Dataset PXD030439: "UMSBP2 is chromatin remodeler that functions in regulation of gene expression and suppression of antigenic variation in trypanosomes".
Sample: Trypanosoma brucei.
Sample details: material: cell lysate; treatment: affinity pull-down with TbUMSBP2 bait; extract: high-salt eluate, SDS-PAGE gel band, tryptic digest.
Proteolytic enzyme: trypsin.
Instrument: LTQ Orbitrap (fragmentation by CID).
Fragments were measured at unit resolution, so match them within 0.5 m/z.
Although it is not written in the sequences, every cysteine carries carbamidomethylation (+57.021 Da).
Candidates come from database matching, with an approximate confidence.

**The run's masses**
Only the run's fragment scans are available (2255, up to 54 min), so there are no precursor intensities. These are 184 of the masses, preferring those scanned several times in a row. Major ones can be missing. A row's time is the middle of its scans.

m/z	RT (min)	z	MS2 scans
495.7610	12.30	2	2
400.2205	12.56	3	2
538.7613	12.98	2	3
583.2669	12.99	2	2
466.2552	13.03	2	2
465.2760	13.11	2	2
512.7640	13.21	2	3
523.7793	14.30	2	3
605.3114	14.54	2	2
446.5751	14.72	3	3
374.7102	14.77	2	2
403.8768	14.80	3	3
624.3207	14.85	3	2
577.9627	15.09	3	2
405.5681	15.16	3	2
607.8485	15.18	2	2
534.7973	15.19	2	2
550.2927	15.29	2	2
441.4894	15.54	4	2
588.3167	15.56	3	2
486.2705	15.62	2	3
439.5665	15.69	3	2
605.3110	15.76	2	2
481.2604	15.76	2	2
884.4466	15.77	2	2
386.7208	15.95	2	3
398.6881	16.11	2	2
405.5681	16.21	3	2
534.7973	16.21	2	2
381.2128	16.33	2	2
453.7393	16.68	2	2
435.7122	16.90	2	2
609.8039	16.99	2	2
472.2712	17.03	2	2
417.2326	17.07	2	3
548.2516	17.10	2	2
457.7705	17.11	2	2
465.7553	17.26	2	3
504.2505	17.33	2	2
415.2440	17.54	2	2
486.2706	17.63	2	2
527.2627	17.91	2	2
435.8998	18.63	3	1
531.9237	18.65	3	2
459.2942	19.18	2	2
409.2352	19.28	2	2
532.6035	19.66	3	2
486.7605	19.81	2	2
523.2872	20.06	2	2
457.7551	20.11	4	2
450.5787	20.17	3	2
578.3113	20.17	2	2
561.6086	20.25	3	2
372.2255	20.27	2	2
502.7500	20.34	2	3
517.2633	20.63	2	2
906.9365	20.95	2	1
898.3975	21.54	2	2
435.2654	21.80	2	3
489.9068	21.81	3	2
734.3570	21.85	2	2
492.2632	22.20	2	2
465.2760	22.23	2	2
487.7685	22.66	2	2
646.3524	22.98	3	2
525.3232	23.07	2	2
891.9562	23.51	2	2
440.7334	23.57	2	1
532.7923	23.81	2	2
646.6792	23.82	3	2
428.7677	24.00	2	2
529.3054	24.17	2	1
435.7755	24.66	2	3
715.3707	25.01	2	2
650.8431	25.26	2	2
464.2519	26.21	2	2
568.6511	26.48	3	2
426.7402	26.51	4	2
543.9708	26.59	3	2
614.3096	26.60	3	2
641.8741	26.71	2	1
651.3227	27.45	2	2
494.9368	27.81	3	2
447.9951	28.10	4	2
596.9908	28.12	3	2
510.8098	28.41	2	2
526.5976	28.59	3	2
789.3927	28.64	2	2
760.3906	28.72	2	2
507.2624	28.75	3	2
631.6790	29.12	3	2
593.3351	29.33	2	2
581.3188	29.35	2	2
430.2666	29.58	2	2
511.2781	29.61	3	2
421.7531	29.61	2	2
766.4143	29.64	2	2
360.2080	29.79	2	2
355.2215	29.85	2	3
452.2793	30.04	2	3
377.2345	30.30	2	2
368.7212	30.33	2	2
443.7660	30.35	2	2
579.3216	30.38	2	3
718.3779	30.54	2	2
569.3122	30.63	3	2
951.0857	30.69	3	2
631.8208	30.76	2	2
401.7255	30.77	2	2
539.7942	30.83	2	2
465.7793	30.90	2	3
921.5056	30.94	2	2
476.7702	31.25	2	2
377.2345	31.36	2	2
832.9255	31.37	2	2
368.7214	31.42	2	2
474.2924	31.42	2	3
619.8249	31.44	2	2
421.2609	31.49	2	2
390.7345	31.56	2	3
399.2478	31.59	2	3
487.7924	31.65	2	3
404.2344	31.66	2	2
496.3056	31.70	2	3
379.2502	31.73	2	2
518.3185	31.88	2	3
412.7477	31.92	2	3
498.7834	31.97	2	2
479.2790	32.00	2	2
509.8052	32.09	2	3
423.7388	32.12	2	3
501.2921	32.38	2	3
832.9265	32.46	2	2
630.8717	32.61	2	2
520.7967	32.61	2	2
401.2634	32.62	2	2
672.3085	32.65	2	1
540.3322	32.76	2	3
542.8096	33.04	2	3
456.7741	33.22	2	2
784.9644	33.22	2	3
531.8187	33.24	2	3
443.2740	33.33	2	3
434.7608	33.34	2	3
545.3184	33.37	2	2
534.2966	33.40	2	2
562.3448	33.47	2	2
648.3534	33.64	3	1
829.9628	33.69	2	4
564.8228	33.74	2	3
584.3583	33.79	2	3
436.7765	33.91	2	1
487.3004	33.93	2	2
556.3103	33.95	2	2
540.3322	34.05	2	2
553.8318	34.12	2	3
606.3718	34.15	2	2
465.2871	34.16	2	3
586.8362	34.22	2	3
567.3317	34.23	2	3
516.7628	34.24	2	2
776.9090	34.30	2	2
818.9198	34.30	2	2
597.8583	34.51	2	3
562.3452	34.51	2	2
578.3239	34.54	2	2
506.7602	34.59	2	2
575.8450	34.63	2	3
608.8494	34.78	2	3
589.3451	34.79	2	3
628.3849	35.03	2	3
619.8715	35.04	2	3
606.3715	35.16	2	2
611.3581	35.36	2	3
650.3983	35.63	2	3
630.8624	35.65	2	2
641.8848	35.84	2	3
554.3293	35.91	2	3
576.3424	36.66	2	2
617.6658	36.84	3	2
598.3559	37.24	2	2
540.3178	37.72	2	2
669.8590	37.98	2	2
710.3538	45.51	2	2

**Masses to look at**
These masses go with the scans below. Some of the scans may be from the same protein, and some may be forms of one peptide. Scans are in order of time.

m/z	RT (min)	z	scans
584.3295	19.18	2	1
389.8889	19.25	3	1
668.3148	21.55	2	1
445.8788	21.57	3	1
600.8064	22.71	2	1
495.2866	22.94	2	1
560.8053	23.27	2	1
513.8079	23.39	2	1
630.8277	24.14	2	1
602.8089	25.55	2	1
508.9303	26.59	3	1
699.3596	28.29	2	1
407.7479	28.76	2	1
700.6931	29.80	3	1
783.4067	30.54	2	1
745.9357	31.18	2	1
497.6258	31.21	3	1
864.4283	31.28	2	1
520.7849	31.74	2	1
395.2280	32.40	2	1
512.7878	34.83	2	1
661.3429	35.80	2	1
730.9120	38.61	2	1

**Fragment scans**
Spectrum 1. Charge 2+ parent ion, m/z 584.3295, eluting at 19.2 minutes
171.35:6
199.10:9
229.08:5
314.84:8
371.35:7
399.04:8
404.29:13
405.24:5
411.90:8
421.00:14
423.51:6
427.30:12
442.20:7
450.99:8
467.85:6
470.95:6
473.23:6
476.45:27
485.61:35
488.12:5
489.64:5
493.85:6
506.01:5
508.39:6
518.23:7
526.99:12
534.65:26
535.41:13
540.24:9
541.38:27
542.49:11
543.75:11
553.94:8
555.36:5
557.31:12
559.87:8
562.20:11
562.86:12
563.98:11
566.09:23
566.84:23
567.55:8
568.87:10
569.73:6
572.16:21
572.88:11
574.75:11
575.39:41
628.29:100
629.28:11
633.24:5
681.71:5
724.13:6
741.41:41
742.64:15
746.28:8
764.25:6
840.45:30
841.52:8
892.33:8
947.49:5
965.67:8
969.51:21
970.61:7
Sequence: VVEVLSHQTR
Estimated confidence: confident, 99%
Runners-up: none in contention
Source protein: RNA-editing substrate-binding complex 6 protein domain-containing protein (Tb06.4M18.600, Q584T3)
Peaks accounted for:
ion	m/z
b2	199.10
y5++	314.84
y6++	371.35
y3	404.29
y7++	421.00
b4	427.30
y8-H2O++	476.45
y8++	485.61
b5	540.24
y4	541.38
y4 isotope	542.49
prec-H2O++	575.39
y5	628.29
y5 isotope	629.28
y6	741.41
y7	840.45
y7 isotope	841.52
y8	969.51
y8 isotope	970.61

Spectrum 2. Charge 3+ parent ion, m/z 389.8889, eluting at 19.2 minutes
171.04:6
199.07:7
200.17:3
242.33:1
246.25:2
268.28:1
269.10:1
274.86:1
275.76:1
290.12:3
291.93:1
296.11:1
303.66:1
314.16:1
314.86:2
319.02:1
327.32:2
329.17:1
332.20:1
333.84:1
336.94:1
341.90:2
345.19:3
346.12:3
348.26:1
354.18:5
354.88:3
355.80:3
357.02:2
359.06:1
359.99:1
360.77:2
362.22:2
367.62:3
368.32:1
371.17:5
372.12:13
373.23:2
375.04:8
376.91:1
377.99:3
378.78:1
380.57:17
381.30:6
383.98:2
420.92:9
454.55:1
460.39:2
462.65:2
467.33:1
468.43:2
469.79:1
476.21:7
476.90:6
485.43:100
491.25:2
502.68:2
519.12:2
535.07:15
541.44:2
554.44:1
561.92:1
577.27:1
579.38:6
The same neutral mass as scan 1, at another charge and at about the same time. Recurring here: that scan's b2, y6++, y7++ and y8++.
Sequence: VVEVLSHQTR
Estimated confidence: confident, 99%
Runners-up: none in contention
Source protein: RNA-editing substrate-binding complex 6 protein domain-containing protein (Tb06.4M18.600, Q584T3)
Peaks accounted for:
ion	m/z
b2	199.07
y6++	371.17
y7++	420.92
y8++	485.43
y9++	535.07

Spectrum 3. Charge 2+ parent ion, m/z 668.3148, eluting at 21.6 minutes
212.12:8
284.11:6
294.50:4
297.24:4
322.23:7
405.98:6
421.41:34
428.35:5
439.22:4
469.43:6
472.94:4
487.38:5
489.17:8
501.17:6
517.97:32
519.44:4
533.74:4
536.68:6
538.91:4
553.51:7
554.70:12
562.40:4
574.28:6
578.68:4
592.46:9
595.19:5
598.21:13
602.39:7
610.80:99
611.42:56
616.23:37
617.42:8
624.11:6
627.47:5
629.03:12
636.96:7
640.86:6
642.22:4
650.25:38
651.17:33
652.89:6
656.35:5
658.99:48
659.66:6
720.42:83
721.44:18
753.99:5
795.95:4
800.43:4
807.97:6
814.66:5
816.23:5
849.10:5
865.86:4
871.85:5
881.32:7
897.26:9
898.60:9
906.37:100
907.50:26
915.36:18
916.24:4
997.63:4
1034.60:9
Sequence: DGEKGEPSDVFR
Estimated confidence: confident, 99%
Runners-up: none in contention
Source protein: Threonine synthase, putative (Tb07.26A24.1130, Q57X55)
Peaks accounted for:
ion	m/z
b3-H2O	284.11
y2	322.23
y3	421.41
b5	487.38
y9++	517.97
b6-H2O	598.21
y11++	610.80
b6	616.23
b6 isotope	617.42
prec-H2O++	658.99
y6	720.42
y6 isotope	721.44
b8	800.43
b9-H2O	897.26
y8	906.37
y8 isotope	907.50
b9	915.36
b9 isotope	916.24
y9	1034.60

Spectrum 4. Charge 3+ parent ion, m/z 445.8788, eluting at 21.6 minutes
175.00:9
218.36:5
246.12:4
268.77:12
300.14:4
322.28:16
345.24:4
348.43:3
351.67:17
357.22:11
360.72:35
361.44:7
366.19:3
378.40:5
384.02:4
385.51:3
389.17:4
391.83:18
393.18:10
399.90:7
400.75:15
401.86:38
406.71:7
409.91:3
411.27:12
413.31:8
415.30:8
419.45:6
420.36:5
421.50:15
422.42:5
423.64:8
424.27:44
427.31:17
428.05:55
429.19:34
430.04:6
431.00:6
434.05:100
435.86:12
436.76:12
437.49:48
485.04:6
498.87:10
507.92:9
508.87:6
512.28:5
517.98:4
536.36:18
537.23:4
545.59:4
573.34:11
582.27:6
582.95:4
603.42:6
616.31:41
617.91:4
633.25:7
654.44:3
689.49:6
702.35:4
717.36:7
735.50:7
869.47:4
Same neutral mass as scan 3, in a different charge state and at about the same time. Shared peaks include scan 3's b6, y2, y3 and y9++.
Sequence: DGEKGEPSDVFR
Estimated confidence: confident, 99%
Runners-up: none in contention
Source protein: Threonine synthase, putative (Tb07.26A24.1130, Q57X55)
Peaks accounted for:
ion	m/z
y4++	268.77
y2	322.28
b7++	357.22
y6++	360.72
b8-H2O++	391.83
b8++	400.75
y3	421.50
y3 isotope	422.42
b10-H2O++	498.87
b10++	507.92
y9++	517.98
y4	536.36
y4 isotope	537.23
b6	616.31

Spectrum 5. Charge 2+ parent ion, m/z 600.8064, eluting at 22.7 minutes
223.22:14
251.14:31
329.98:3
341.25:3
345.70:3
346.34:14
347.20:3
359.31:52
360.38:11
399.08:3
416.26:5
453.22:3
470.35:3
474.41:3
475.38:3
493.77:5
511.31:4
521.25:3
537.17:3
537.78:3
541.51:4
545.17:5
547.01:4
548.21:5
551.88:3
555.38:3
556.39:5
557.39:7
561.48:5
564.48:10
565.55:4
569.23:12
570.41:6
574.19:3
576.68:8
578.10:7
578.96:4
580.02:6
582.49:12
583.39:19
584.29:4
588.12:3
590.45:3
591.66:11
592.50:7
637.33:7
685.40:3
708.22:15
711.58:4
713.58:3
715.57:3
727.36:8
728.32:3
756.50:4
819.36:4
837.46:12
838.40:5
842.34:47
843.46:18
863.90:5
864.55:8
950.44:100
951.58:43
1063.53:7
Sequence: HILEAYDPSR
Estimated confidence: confident, 99%
Runners-up: none in contention
Source protein: Threonine synthase, putative (Tb07.26A24.1130, Q57X55)
Peaks accounted for:
ion	m/z
a2	223.22
b2	251.14
y3-H2O	341.25
b3-H2O or y6-NH3++	346.34
y3	359.31
y3 isotope	360.38
b5	564.48
b5 isotope	565.55
prec-H2O++	591.66
y5	637.33
y6	708.22
b6	727.36
b6 isotope	728.32
y7-H2O	819.36
y7	837.46
y7 isotope	838.40
b7	842.34
b7 isotope	843.46
y8	950.44
y8 isotope	951.58
y9	1063.53

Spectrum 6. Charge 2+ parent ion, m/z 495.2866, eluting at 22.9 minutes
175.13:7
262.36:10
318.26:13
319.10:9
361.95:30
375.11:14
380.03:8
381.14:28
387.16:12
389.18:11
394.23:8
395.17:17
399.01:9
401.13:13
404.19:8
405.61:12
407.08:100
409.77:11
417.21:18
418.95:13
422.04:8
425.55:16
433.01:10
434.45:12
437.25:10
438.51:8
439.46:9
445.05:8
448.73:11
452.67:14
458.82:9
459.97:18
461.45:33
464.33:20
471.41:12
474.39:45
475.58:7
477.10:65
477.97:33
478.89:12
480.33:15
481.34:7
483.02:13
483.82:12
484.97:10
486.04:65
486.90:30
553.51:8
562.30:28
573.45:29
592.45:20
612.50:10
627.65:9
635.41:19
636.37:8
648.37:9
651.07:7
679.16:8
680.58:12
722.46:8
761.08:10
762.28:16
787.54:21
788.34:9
Sequence: TTDVVVISR
Estimated confidence: confident, 99%
Runners-up: none in contention
Source protein: Uncharacterized protein (Tb10.61.3130, Q388M0)
Peaks accounted for:
ion	m/z
b3	318.26
b4	417.21
y8++	445.05
y4	474.39
y4 isotope	475.58
prec-H2O++	486.04
y5	573.45
y7	787.54
y7 isotope	788.34

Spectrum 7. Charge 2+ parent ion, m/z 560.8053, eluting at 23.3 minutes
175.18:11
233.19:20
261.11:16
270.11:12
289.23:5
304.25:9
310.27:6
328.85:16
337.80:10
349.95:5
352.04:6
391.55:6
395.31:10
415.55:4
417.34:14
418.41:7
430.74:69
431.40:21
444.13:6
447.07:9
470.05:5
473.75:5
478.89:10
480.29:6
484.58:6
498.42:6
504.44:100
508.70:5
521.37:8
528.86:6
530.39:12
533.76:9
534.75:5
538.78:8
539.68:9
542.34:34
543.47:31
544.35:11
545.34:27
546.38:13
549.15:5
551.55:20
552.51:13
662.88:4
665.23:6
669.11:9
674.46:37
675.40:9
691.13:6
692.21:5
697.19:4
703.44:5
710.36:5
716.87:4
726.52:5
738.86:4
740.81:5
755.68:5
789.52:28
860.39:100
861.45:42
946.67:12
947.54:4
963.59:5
Sequence: LFADEKLER
Estimated confidence: confident, 99%
Runners-up: none in contention
Source protein: Threonine synthase, putative (Tb07.26A24.1130, Q57X55)
Peaks accounted for:
ion	m/z
y1	175.18
a2	233.19
b2	261.11
y2 or a3	304.25
y5++	337.80
y6++	395.31
y3	417.34
y7++	430.74
b4	447.07
y8++	504.44
y4	545.34
y4 isotope	546.38
y5	674.46
y5 isotope	675.40
y6	789.52
y7	860.39
y7 isotope	861.45
b8	946.67
b8 isotope	947.54

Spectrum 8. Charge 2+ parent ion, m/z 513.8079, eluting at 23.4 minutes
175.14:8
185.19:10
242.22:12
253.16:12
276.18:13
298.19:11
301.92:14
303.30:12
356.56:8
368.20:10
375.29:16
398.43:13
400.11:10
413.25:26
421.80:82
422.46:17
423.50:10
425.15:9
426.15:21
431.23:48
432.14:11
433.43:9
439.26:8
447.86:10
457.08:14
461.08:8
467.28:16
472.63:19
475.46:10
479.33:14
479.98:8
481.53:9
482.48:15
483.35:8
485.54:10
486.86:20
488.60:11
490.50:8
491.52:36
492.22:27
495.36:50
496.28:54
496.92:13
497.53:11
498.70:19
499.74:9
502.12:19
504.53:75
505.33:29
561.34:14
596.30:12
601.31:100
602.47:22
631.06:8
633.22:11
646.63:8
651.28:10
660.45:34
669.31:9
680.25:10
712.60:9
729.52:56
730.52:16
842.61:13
Sequence: IAIQGIQQR
Estimated confidence: confident, 99%
Runners-up: none in contention
Source protein: FACT complex subunit (Tb03.5L5.860, Q580R3)
Peaks accounted for:
ion	m/z
y1	175.14
b2	185.19
b3	298.19
y2	303.30
y3-H2O	413.25
y7++	421.80
b4	426.15
y3	431.23
y3 isotope	432.14
prec-H2O++	504.53
b6	596.30
y5	601.31
y5 isotope	602.47
y6	729.52
y6 isotope	730.52
y7	842.61

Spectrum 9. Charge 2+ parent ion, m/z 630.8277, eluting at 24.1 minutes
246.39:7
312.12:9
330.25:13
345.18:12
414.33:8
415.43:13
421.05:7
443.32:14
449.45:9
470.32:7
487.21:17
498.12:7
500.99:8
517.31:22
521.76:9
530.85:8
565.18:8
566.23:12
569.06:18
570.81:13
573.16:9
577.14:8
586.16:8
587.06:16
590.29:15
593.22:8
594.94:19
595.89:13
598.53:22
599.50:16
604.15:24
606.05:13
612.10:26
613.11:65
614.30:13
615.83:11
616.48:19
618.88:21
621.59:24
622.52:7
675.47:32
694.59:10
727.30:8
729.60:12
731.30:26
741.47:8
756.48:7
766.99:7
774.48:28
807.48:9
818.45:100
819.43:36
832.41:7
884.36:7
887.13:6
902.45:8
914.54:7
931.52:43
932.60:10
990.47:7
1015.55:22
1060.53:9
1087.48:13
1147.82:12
Sequence: ISELSDEQLAR
Estimated confidence: confident, 99%
Runners-up: none in contention
Source protein: Uncharacterized protein (Tb07.29K4.330, Q57VT7)
Peaks accounted for:
ion	m/z
y2	246.39
b3-H2O	312.12
b3	330.25
b4	443.32
y4-NH3	470.32
y4	487.21
y9++	530.85
y5	616.48
y6	731.30
b7-H2O	756.48
b7	774.48
y7	818.45
y7 isotope	819.43
b8-H2O	884.36
b8	902.45
y8-NH3	914.54
y8	931.52
y8 isotope	932.60
b9	1015.55
y9	1060.53

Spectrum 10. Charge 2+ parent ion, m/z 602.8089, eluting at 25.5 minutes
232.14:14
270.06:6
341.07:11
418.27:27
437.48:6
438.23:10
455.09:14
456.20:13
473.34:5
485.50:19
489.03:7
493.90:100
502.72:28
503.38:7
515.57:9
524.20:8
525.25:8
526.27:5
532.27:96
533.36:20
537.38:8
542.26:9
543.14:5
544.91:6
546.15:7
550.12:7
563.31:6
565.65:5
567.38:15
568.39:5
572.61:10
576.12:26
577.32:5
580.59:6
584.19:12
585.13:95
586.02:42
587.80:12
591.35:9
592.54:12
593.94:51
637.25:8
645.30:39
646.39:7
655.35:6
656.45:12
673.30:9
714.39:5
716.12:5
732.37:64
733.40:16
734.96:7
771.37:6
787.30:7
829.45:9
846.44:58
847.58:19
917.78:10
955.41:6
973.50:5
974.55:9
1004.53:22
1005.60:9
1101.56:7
Sequence: LSSANSINWGR
Estimated confidence: confident, 99%
Runners-up: none in contention
Source protein: Threonine synthase, putative (Tb07.26A24.1130, Q57X55)
Peaks accounted for:
ion	m/z
y2	232.14
b3-H2O	270.06
y3	418.27
b5	473.34
y9-H2O++	493.90
y9++	502.72
y4	532.27
y4 isotope	533.36
b6-H2O	542.26
prec-H2O++	593.94
y5	645.30
y5 isotope	646.39
b7-H2O	655.35
b7	673.30
y6-H2O	714.39
y6	732.37
y6 isotope	733.40
b8	787.30
y7-NH3	829.45
y7	846.44
y7 isotope	847.58
b9-H2O	955.41
b9	973.50
y9	1004.53
y9 isotope	1005.60

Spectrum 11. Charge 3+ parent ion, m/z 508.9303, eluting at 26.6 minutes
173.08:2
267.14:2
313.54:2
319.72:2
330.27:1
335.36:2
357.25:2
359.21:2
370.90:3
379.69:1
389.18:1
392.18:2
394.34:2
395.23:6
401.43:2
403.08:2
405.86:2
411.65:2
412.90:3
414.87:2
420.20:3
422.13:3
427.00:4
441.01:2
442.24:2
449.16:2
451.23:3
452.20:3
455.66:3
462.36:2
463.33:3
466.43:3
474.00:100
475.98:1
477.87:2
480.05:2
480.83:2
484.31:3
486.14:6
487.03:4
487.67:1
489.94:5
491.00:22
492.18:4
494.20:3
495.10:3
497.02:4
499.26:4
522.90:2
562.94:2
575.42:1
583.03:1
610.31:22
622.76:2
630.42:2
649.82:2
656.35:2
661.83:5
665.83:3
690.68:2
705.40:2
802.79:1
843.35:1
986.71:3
Sequence: no peptide assigned

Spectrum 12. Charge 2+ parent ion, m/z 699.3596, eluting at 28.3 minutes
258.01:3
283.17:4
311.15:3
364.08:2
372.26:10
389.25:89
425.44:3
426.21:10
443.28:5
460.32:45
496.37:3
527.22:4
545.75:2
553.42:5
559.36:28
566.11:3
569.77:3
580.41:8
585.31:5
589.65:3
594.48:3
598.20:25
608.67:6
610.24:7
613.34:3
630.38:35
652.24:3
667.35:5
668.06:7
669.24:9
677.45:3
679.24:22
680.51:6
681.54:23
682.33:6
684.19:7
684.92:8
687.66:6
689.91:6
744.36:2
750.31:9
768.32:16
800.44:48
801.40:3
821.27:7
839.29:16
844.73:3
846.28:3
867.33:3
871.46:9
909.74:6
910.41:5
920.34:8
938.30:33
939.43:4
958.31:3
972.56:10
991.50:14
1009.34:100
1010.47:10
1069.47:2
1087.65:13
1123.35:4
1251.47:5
Sequence: YFDTAVAAVANQK
Estimated confidence: confident, 99%
Runners-up: none in contention
Source protein: Threonine synthase, putative (Tb07.26A24.1130, Q57X55)
Peaks accounted for:
ion	m/z
a2	283.17
b2	311.15
y3-NH3	372.26
y3	389.25
b3	426.21
y4-NH3	443.28
y4	460.32
b4	527.22
y5	559.36
b5	598.20
y6-NH3	613.34
y6	630.38
a6	669.24
b6-H2O	679.24
b7-H2O	750.31
b7	768.32
y8	800.44
y8 isotope	801.40
b8	839.29
y9	871.46
b9-H2O	920.34
b9	938.30
b9 isotope	939.43
y10	972.56
b10-H2O	991.50
b10	1009.34
b10 isotope	1010.47
y11-H2O	1069.47
y11	1087.65
b12	1251.47

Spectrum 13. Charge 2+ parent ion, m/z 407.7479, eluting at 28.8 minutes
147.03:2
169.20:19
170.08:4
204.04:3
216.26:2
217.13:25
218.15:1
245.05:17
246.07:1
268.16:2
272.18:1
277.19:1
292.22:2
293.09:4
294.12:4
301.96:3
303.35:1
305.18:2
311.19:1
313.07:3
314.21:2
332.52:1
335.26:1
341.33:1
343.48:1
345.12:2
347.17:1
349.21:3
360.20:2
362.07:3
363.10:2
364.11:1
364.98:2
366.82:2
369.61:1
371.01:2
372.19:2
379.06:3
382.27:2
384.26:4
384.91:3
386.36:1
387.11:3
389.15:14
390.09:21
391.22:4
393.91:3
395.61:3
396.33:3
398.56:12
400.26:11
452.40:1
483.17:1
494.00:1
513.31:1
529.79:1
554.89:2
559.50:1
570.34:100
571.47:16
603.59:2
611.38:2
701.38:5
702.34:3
Sequence: LMGLPVGK
Estimated confidence: confident, 99%
Runners-up: none in contention
Source protein: Threonine synthase, putative (Tb07.26A24.1130, Q57X55)
Peaks accounted for:
ion	m/z
y1	147.03
y2	204.04
a2	217.13
b2	245.05
prec-H2O++	398.56
y4	400.26
y6	570.34
y6 isotope	571.47
b6	611.38
y7	701.38

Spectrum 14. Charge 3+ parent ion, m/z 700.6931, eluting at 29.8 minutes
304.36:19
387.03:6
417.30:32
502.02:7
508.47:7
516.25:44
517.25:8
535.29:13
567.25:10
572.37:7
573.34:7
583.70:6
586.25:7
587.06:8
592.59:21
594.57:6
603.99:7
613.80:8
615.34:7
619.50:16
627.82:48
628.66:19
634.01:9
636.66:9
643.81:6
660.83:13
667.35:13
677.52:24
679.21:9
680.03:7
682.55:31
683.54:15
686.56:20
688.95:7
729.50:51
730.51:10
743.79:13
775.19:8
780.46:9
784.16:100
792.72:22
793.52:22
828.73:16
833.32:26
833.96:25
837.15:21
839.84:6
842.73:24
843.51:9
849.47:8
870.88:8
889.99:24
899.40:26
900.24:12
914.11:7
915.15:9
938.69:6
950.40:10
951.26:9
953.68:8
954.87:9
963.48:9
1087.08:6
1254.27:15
Sequence: EAAGVNTKEGEDAVNVVLER
Estimated confidence: confident, 99%
Runners-up: none in contention
Source protein: Uncharacterized protein (Tb10.61.3130, Q388M0)
Peaks accounted for:
ion	m/z
y2	304.36
y3	417.30
y4	516.25
y4 isotope	517.25
y10++	572.37
b13-H2O++	627.82
b14-H2O++	677.52
b14++	686.56
y6	729.50
y6 isotope	730.51
b15++	743.79
b16-H2O++	784.16
y15++	837.15
b17++	842.73
b18-H2O++	889.99
y8 or b18++	899.40
y17++	915.15
y18++	950.40
b19++	963.48

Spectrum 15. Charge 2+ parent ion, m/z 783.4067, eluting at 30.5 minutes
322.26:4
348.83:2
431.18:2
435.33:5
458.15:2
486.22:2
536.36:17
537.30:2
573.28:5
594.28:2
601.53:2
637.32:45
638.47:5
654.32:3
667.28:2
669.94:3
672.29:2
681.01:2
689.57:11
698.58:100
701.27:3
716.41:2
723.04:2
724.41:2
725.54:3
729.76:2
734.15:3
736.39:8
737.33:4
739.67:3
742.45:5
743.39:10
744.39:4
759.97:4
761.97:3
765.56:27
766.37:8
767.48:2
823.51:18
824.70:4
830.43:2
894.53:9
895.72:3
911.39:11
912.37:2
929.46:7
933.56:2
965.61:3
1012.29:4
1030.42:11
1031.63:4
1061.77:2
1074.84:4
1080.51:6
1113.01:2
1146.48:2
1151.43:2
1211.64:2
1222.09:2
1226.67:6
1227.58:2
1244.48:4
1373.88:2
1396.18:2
Sequence: VAPFADAASVTTIM(ox)R
Estimated confidence: confident, 99%
Runners-up: none in contention
Source protein: RNA-editing substrate-binding complex 6 protein domain-containing protein (Tb06.4M18.600, Q584T3)
Peaks accounted for:
ion	m/z
y2	322.26
y3	435.33
b5	486.22
y4	536.36
y4 isotope	537.30
a6	573.28
y5	637.32
y5 isotope	638.47
b7-H2O	654.32
b7	672.29
y13-H2O++	689.57
y13++	698.58
y6	736.39
y6 isotope	737.33
b8	743.39
b8 isotope	744.39
y7	823.51
y7 isotope	824.70
b9	830.43
y8	894.53
y8 isotope	895.72
b10-H2O	911.39
b10-H2O isotope	912.37
b10	929.46
y9	965.61
b11	1030.42
y10	1080.51
b13-H2O	1226.67
b13-H2O isotope	1227.58
b13	1244.48

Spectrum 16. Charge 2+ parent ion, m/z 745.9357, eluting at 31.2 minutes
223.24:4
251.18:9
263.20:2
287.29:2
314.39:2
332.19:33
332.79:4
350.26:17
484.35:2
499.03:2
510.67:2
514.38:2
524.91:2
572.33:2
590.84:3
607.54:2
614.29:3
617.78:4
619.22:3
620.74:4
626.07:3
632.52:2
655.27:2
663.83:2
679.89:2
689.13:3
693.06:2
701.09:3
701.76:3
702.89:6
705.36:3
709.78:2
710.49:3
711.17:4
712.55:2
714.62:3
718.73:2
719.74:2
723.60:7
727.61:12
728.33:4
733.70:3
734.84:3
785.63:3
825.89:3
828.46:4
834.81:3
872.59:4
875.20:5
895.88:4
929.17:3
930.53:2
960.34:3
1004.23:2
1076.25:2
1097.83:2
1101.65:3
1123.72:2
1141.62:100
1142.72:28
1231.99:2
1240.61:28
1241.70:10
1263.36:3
Sequence: HLVPTASPSIDILK
Estimated confidence: probable, 90%
Runners-up: none in contention
Source protein: Threonine synthase, putative (Tb07.26A24.1130, Q57X55)
Peaks accounted for:
ion	m/z
a2	223.24
b2	251.18
b3-H2O	332.19
b3	350.26
y11-H2O	1123.72
y11	1141.62
y11 isotope	1142.72
y12	1240.61
y12 isotope	1241.70

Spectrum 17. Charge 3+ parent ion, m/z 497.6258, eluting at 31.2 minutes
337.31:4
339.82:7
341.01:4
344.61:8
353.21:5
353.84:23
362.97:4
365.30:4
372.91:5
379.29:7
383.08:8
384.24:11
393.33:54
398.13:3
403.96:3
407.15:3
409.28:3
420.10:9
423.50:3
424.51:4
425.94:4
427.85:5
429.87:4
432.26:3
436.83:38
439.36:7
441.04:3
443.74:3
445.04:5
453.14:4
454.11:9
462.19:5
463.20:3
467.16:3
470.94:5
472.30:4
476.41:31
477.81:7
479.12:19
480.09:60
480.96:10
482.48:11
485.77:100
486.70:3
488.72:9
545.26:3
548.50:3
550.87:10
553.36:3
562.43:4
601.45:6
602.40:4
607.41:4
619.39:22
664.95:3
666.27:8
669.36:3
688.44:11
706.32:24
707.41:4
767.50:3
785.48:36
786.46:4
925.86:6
Sequence: HLVPTASPSIDILK
Estimated confidence: confident, 99%
Runners-up: none in contention
Source protein: Threonine synthase, putative (Tb07.26A24.1130, Q57X55)
Peaks accounted for:
ion	m/z
b7-H2O++ or y6++	344.61
b7++	353.84
y7-H2O++	384.24
y7++	393.33
y8++	436.83
y9++	472.30
b11-H2O++	550.87
y5	601.45
b6	619.39
y6	688.44
b7	706.32
b7 isotope	707.41
y7	785.48
y7 isotope	786.46

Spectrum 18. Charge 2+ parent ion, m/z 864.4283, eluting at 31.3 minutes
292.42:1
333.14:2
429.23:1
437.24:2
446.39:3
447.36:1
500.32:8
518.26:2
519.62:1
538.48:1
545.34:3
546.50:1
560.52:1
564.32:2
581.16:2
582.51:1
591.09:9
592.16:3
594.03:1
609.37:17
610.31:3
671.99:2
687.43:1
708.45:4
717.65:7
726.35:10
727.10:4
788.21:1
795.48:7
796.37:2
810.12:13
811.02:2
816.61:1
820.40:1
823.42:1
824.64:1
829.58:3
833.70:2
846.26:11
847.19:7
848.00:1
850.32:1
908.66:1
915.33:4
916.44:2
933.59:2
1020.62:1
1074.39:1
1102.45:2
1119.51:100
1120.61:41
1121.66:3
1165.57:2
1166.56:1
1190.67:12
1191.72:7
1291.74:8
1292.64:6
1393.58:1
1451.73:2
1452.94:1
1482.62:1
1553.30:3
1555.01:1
Sequence: YLCTAPNLSYVEAAR
Estimated confidence: confident, 99%
Runners-up: none in contention
Source protein: Threonine synthase, putative (Tb07.26A24.1130, Q57X55)
Peaks accounted for:
ion	m/z
y4	446.39
y4 isotope	447.36
y5	545.34
y5 isotope	546.50
b5	609.37
b5 isotope	610.31
y6	708.45
y13-H2O++	717.65
y13++	726.35
y7	795.48
y7 isotope	796.37
b7	820.40
y10	1119.51
y10 isotope	1120.61
y11	1190.67
y11 isotope	1191.72
y12	1291.74
y12 isotope	1292.64

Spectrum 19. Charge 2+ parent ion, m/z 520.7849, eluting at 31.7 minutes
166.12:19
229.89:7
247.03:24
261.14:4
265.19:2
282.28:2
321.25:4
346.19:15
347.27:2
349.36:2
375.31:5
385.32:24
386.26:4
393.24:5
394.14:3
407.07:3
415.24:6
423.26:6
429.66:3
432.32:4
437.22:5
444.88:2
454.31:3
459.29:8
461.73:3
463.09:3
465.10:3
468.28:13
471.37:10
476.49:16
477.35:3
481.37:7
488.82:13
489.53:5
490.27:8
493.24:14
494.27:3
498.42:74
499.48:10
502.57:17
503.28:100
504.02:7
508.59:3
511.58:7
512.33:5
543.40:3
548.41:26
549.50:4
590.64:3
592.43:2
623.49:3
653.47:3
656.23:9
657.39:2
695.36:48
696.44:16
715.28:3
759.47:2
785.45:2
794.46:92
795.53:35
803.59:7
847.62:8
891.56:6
Sequence: VM(ox)VFYPLR
Estimated confidence: confident, 99%
Runners-up: none in contention
Source protein: Threonine synthase, putative (Tb07.26A24.1130, Q57X55)
Peaks accounted for:
ion	m/z
b2	247.03
b3	346.19
y3	385.32
y3 isotope	386.26
y7++	471.37
b4	493.24
b4 isotope	494.27
y4	548.41
y4 isotope	549.50
b5	656.23
b5 isotope	657.39
y5	695.36
y5 isotope	696.44
y6	794.46
y6 isotope	795.53

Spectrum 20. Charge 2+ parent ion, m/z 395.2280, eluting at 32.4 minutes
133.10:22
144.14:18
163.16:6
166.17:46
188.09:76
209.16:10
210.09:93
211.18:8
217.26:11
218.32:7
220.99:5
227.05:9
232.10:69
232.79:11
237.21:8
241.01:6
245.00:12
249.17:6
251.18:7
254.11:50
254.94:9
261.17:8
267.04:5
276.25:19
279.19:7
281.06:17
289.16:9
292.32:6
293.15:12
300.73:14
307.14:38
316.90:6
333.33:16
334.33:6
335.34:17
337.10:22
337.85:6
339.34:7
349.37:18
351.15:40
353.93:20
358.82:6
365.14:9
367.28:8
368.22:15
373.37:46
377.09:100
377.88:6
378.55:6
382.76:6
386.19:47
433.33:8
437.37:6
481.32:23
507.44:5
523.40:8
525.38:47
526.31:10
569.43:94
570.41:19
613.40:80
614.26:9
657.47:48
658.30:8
Sequence: no confident match

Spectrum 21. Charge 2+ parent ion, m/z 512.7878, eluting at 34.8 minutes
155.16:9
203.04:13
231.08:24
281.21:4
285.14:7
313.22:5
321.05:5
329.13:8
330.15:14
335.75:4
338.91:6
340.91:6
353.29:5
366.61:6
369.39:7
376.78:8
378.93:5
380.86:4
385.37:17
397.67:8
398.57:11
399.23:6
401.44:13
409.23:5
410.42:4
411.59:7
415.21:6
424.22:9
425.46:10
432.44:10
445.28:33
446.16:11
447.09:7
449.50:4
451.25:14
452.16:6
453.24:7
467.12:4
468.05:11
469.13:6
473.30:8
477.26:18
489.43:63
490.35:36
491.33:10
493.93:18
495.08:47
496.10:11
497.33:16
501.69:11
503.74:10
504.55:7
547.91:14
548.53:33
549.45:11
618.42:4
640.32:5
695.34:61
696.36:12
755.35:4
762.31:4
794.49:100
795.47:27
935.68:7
Compared with scan 19, this peptide measures about 15.99 Da lighter. Shared peaks include scan 19's y3, y4, y5 and y6. Shifted by that mass: that scan's b2 to 231.08, b3 to 330.15, b4 to 477.26, b5 to 640.32.
Sequence: VMVFYPLR
Estimated confidence: probable, 95%
Runners-up: none in contention
Source protein: Threonine synthase, putative (Tb07.26A24.1130, Q57X55)
Peaks accounted for:
ion	m/z
a2	203.04
b2	231.08
b3	330.15
y3	385.37
b4	477.26
prec-H2O++	503.74
y4	548.53
y4 isotope	549.45
b5	640.32
y5	695.34
y5 isotope	696.36
y6	794.49
y6 isotope	795.47

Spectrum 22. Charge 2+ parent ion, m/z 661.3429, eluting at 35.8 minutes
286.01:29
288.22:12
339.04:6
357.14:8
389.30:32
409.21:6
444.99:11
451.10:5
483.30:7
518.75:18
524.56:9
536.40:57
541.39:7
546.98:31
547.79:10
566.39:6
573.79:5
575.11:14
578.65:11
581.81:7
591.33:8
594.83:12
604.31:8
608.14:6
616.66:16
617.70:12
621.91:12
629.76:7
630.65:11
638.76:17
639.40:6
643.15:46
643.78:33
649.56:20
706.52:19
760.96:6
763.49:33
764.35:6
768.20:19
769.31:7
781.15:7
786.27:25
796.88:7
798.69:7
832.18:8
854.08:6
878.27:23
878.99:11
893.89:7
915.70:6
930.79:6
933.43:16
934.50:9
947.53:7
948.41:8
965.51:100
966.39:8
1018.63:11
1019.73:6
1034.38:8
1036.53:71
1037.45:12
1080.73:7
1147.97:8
Sequence: DGLASDGGLFTLR
Estimated confidence: confident, 99%
Runners-up: none in contention
Source protein: Threonine synthase, putative (Tb07.26A24.1130, Q57X55)
Peaks accounted for:
ion	m/z
b3	286.01
y2	288.22
b4-H2O	339.04
b4	357.14
y3	389.30
y9++	483.30
y10++	518.75
y4	536.40
b6-H2O	541.39
y5	649.56
y6	706.52
y7	763.49
y7 isotope	764.35
b9	786.27
y8	878.27
b10	933.43
b10 isotope	934.50
y9-H2O	947.53
y9-NH3	948.41
y9	965.51
y9 isotope	966.39
y10-H2O	1018.63
y10-H2O isotope	1019.73
b11	1034.38
y10	1036.53
y10 isotope	1037.45

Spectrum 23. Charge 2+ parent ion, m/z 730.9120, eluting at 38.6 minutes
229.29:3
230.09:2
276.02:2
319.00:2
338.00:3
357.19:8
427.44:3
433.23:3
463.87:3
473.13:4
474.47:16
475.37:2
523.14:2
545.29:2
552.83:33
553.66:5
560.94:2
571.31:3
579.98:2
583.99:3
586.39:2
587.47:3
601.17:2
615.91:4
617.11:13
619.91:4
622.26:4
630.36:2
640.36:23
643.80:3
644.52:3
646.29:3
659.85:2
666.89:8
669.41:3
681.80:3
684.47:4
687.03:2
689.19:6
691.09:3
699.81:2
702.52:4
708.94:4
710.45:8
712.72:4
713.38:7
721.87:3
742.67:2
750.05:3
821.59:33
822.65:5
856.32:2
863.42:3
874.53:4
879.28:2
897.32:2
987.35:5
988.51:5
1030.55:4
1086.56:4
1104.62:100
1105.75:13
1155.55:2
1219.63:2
Sequence: GAVEPSVSFLSVIR
Estimated confidence: confident, 99%
Runners-up: none in contention
Source protein: Threonine synthase, putative (Tb07.26A24.1130, Q57X55)
Peaks accounted for:
ion	m/z
b4	357.19
y4	474.47
y4 isotope	475.37
b6-H2O	523.14
y10++	552.83
y5	587.47
y11++	617.11
b7-H2O	622.26
b7	640.36
y13++	702.52
y7	821.59
y7 isotope	822.65
b9-H2O	856.32
b9	874.53
y10-H2O	1086.56
y10	1104.62
y10 isotope	1105.75
b12-H2O	1155.55

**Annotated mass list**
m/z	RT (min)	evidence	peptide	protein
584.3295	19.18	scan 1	VVEVLSHQTR	Tb06.4M18.600
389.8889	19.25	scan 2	VVEVLSHQTR	Tb06.4M18.600
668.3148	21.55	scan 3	DGEKGEPSDVFR	Threonine synthase, putative (Q57X55)
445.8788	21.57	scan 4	DGEKGEPSDVFR	Threonine synthase, putative (Q57X55)
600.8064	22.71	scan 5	HILEAYDPSR	Threonine synthase, putative (Q57X55)
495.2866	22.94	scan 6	TTDVVVISR	Uncharacterized protein (Q388M0)
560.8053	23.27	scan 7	LFADEKLER	Threonine synthase, putative (Q57X55)
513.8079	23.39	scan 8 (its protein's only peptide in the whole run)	IAIQGIQQR	Tb03.5L5.860 (rests on one peptide)
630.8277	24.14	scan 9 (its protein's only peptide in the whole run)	ISELSDEQLAR	Tb07.29K4.330 (rests on one peptide)
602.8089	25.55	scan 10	LSSANSINWGR	Threonine synthase, putative (Q57X55)
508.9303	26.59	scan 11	unknown	-
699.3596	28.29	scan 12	YFDTAVAAVANQK	Threonine synthase, putative (Q57X55)
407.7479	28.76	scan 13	LMGLPVGK	Threonine synthase, putative (Q57X55)
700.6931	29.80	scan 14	EAAGVNTKEGEDAVNVVLER	Uncharacterized protein (Q388M0)
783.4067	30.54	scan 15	VAPFADAASVTTIM(ox)R	Tb06.4M18.600
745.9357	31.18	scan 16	HLVPTASPSIDILK	Threonine synthase, putative (Q57X55)
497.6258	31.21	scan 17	HLVPTASPSIDILK	Threonine synthase, putative (Q57X55)
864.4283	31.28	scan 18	YLCTAPNLSYVEAAR	Threonine synthase, putative (Q57X55)
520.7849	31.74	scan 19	VM(ox)VFYPLR	Threonine synthase, putative (Q57X55)
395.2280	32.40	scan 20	unknown	-
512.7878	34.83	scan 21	VMVFYPLR	Threonine synthase, putative (Q57X55)
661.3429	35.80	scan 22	DGLASDGGLFTLR	Threonine synthase, putative (Q57X55)
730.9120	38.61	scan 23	GAVEPSVSFLSVIR	Threonine synthase, putative (Q57X55)

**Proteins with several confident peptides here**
- Scans 1, 2 and 15: 2 peptides of RNA-editing substrate-binding complex 6 protein domain-containing protein (Tb06.4M18.600, Q584T3). These scans cover residues 546-560 and 766-775 of its 775 residues.
- Scans 3, 4, 5, 7, 10, 12, 13, 16, 17, 18, 19, 21, 22 and 23: 11 peptides of Threonine synthase, putative (Tb07.26A24.1130, Q57X55). These scans cover residues 36-47, 104-130, 142-156, 175-184, 241-253, 305-312, 350-358, 368-378, 431-438 and 464-477 of its 675 residues.
- Scans 6 and 14: 2 peptides of Uncharacterized protein (Tb10.61.3130, Q388M0). These scans cover residues 133-141 and 601-620 of its 680 residues.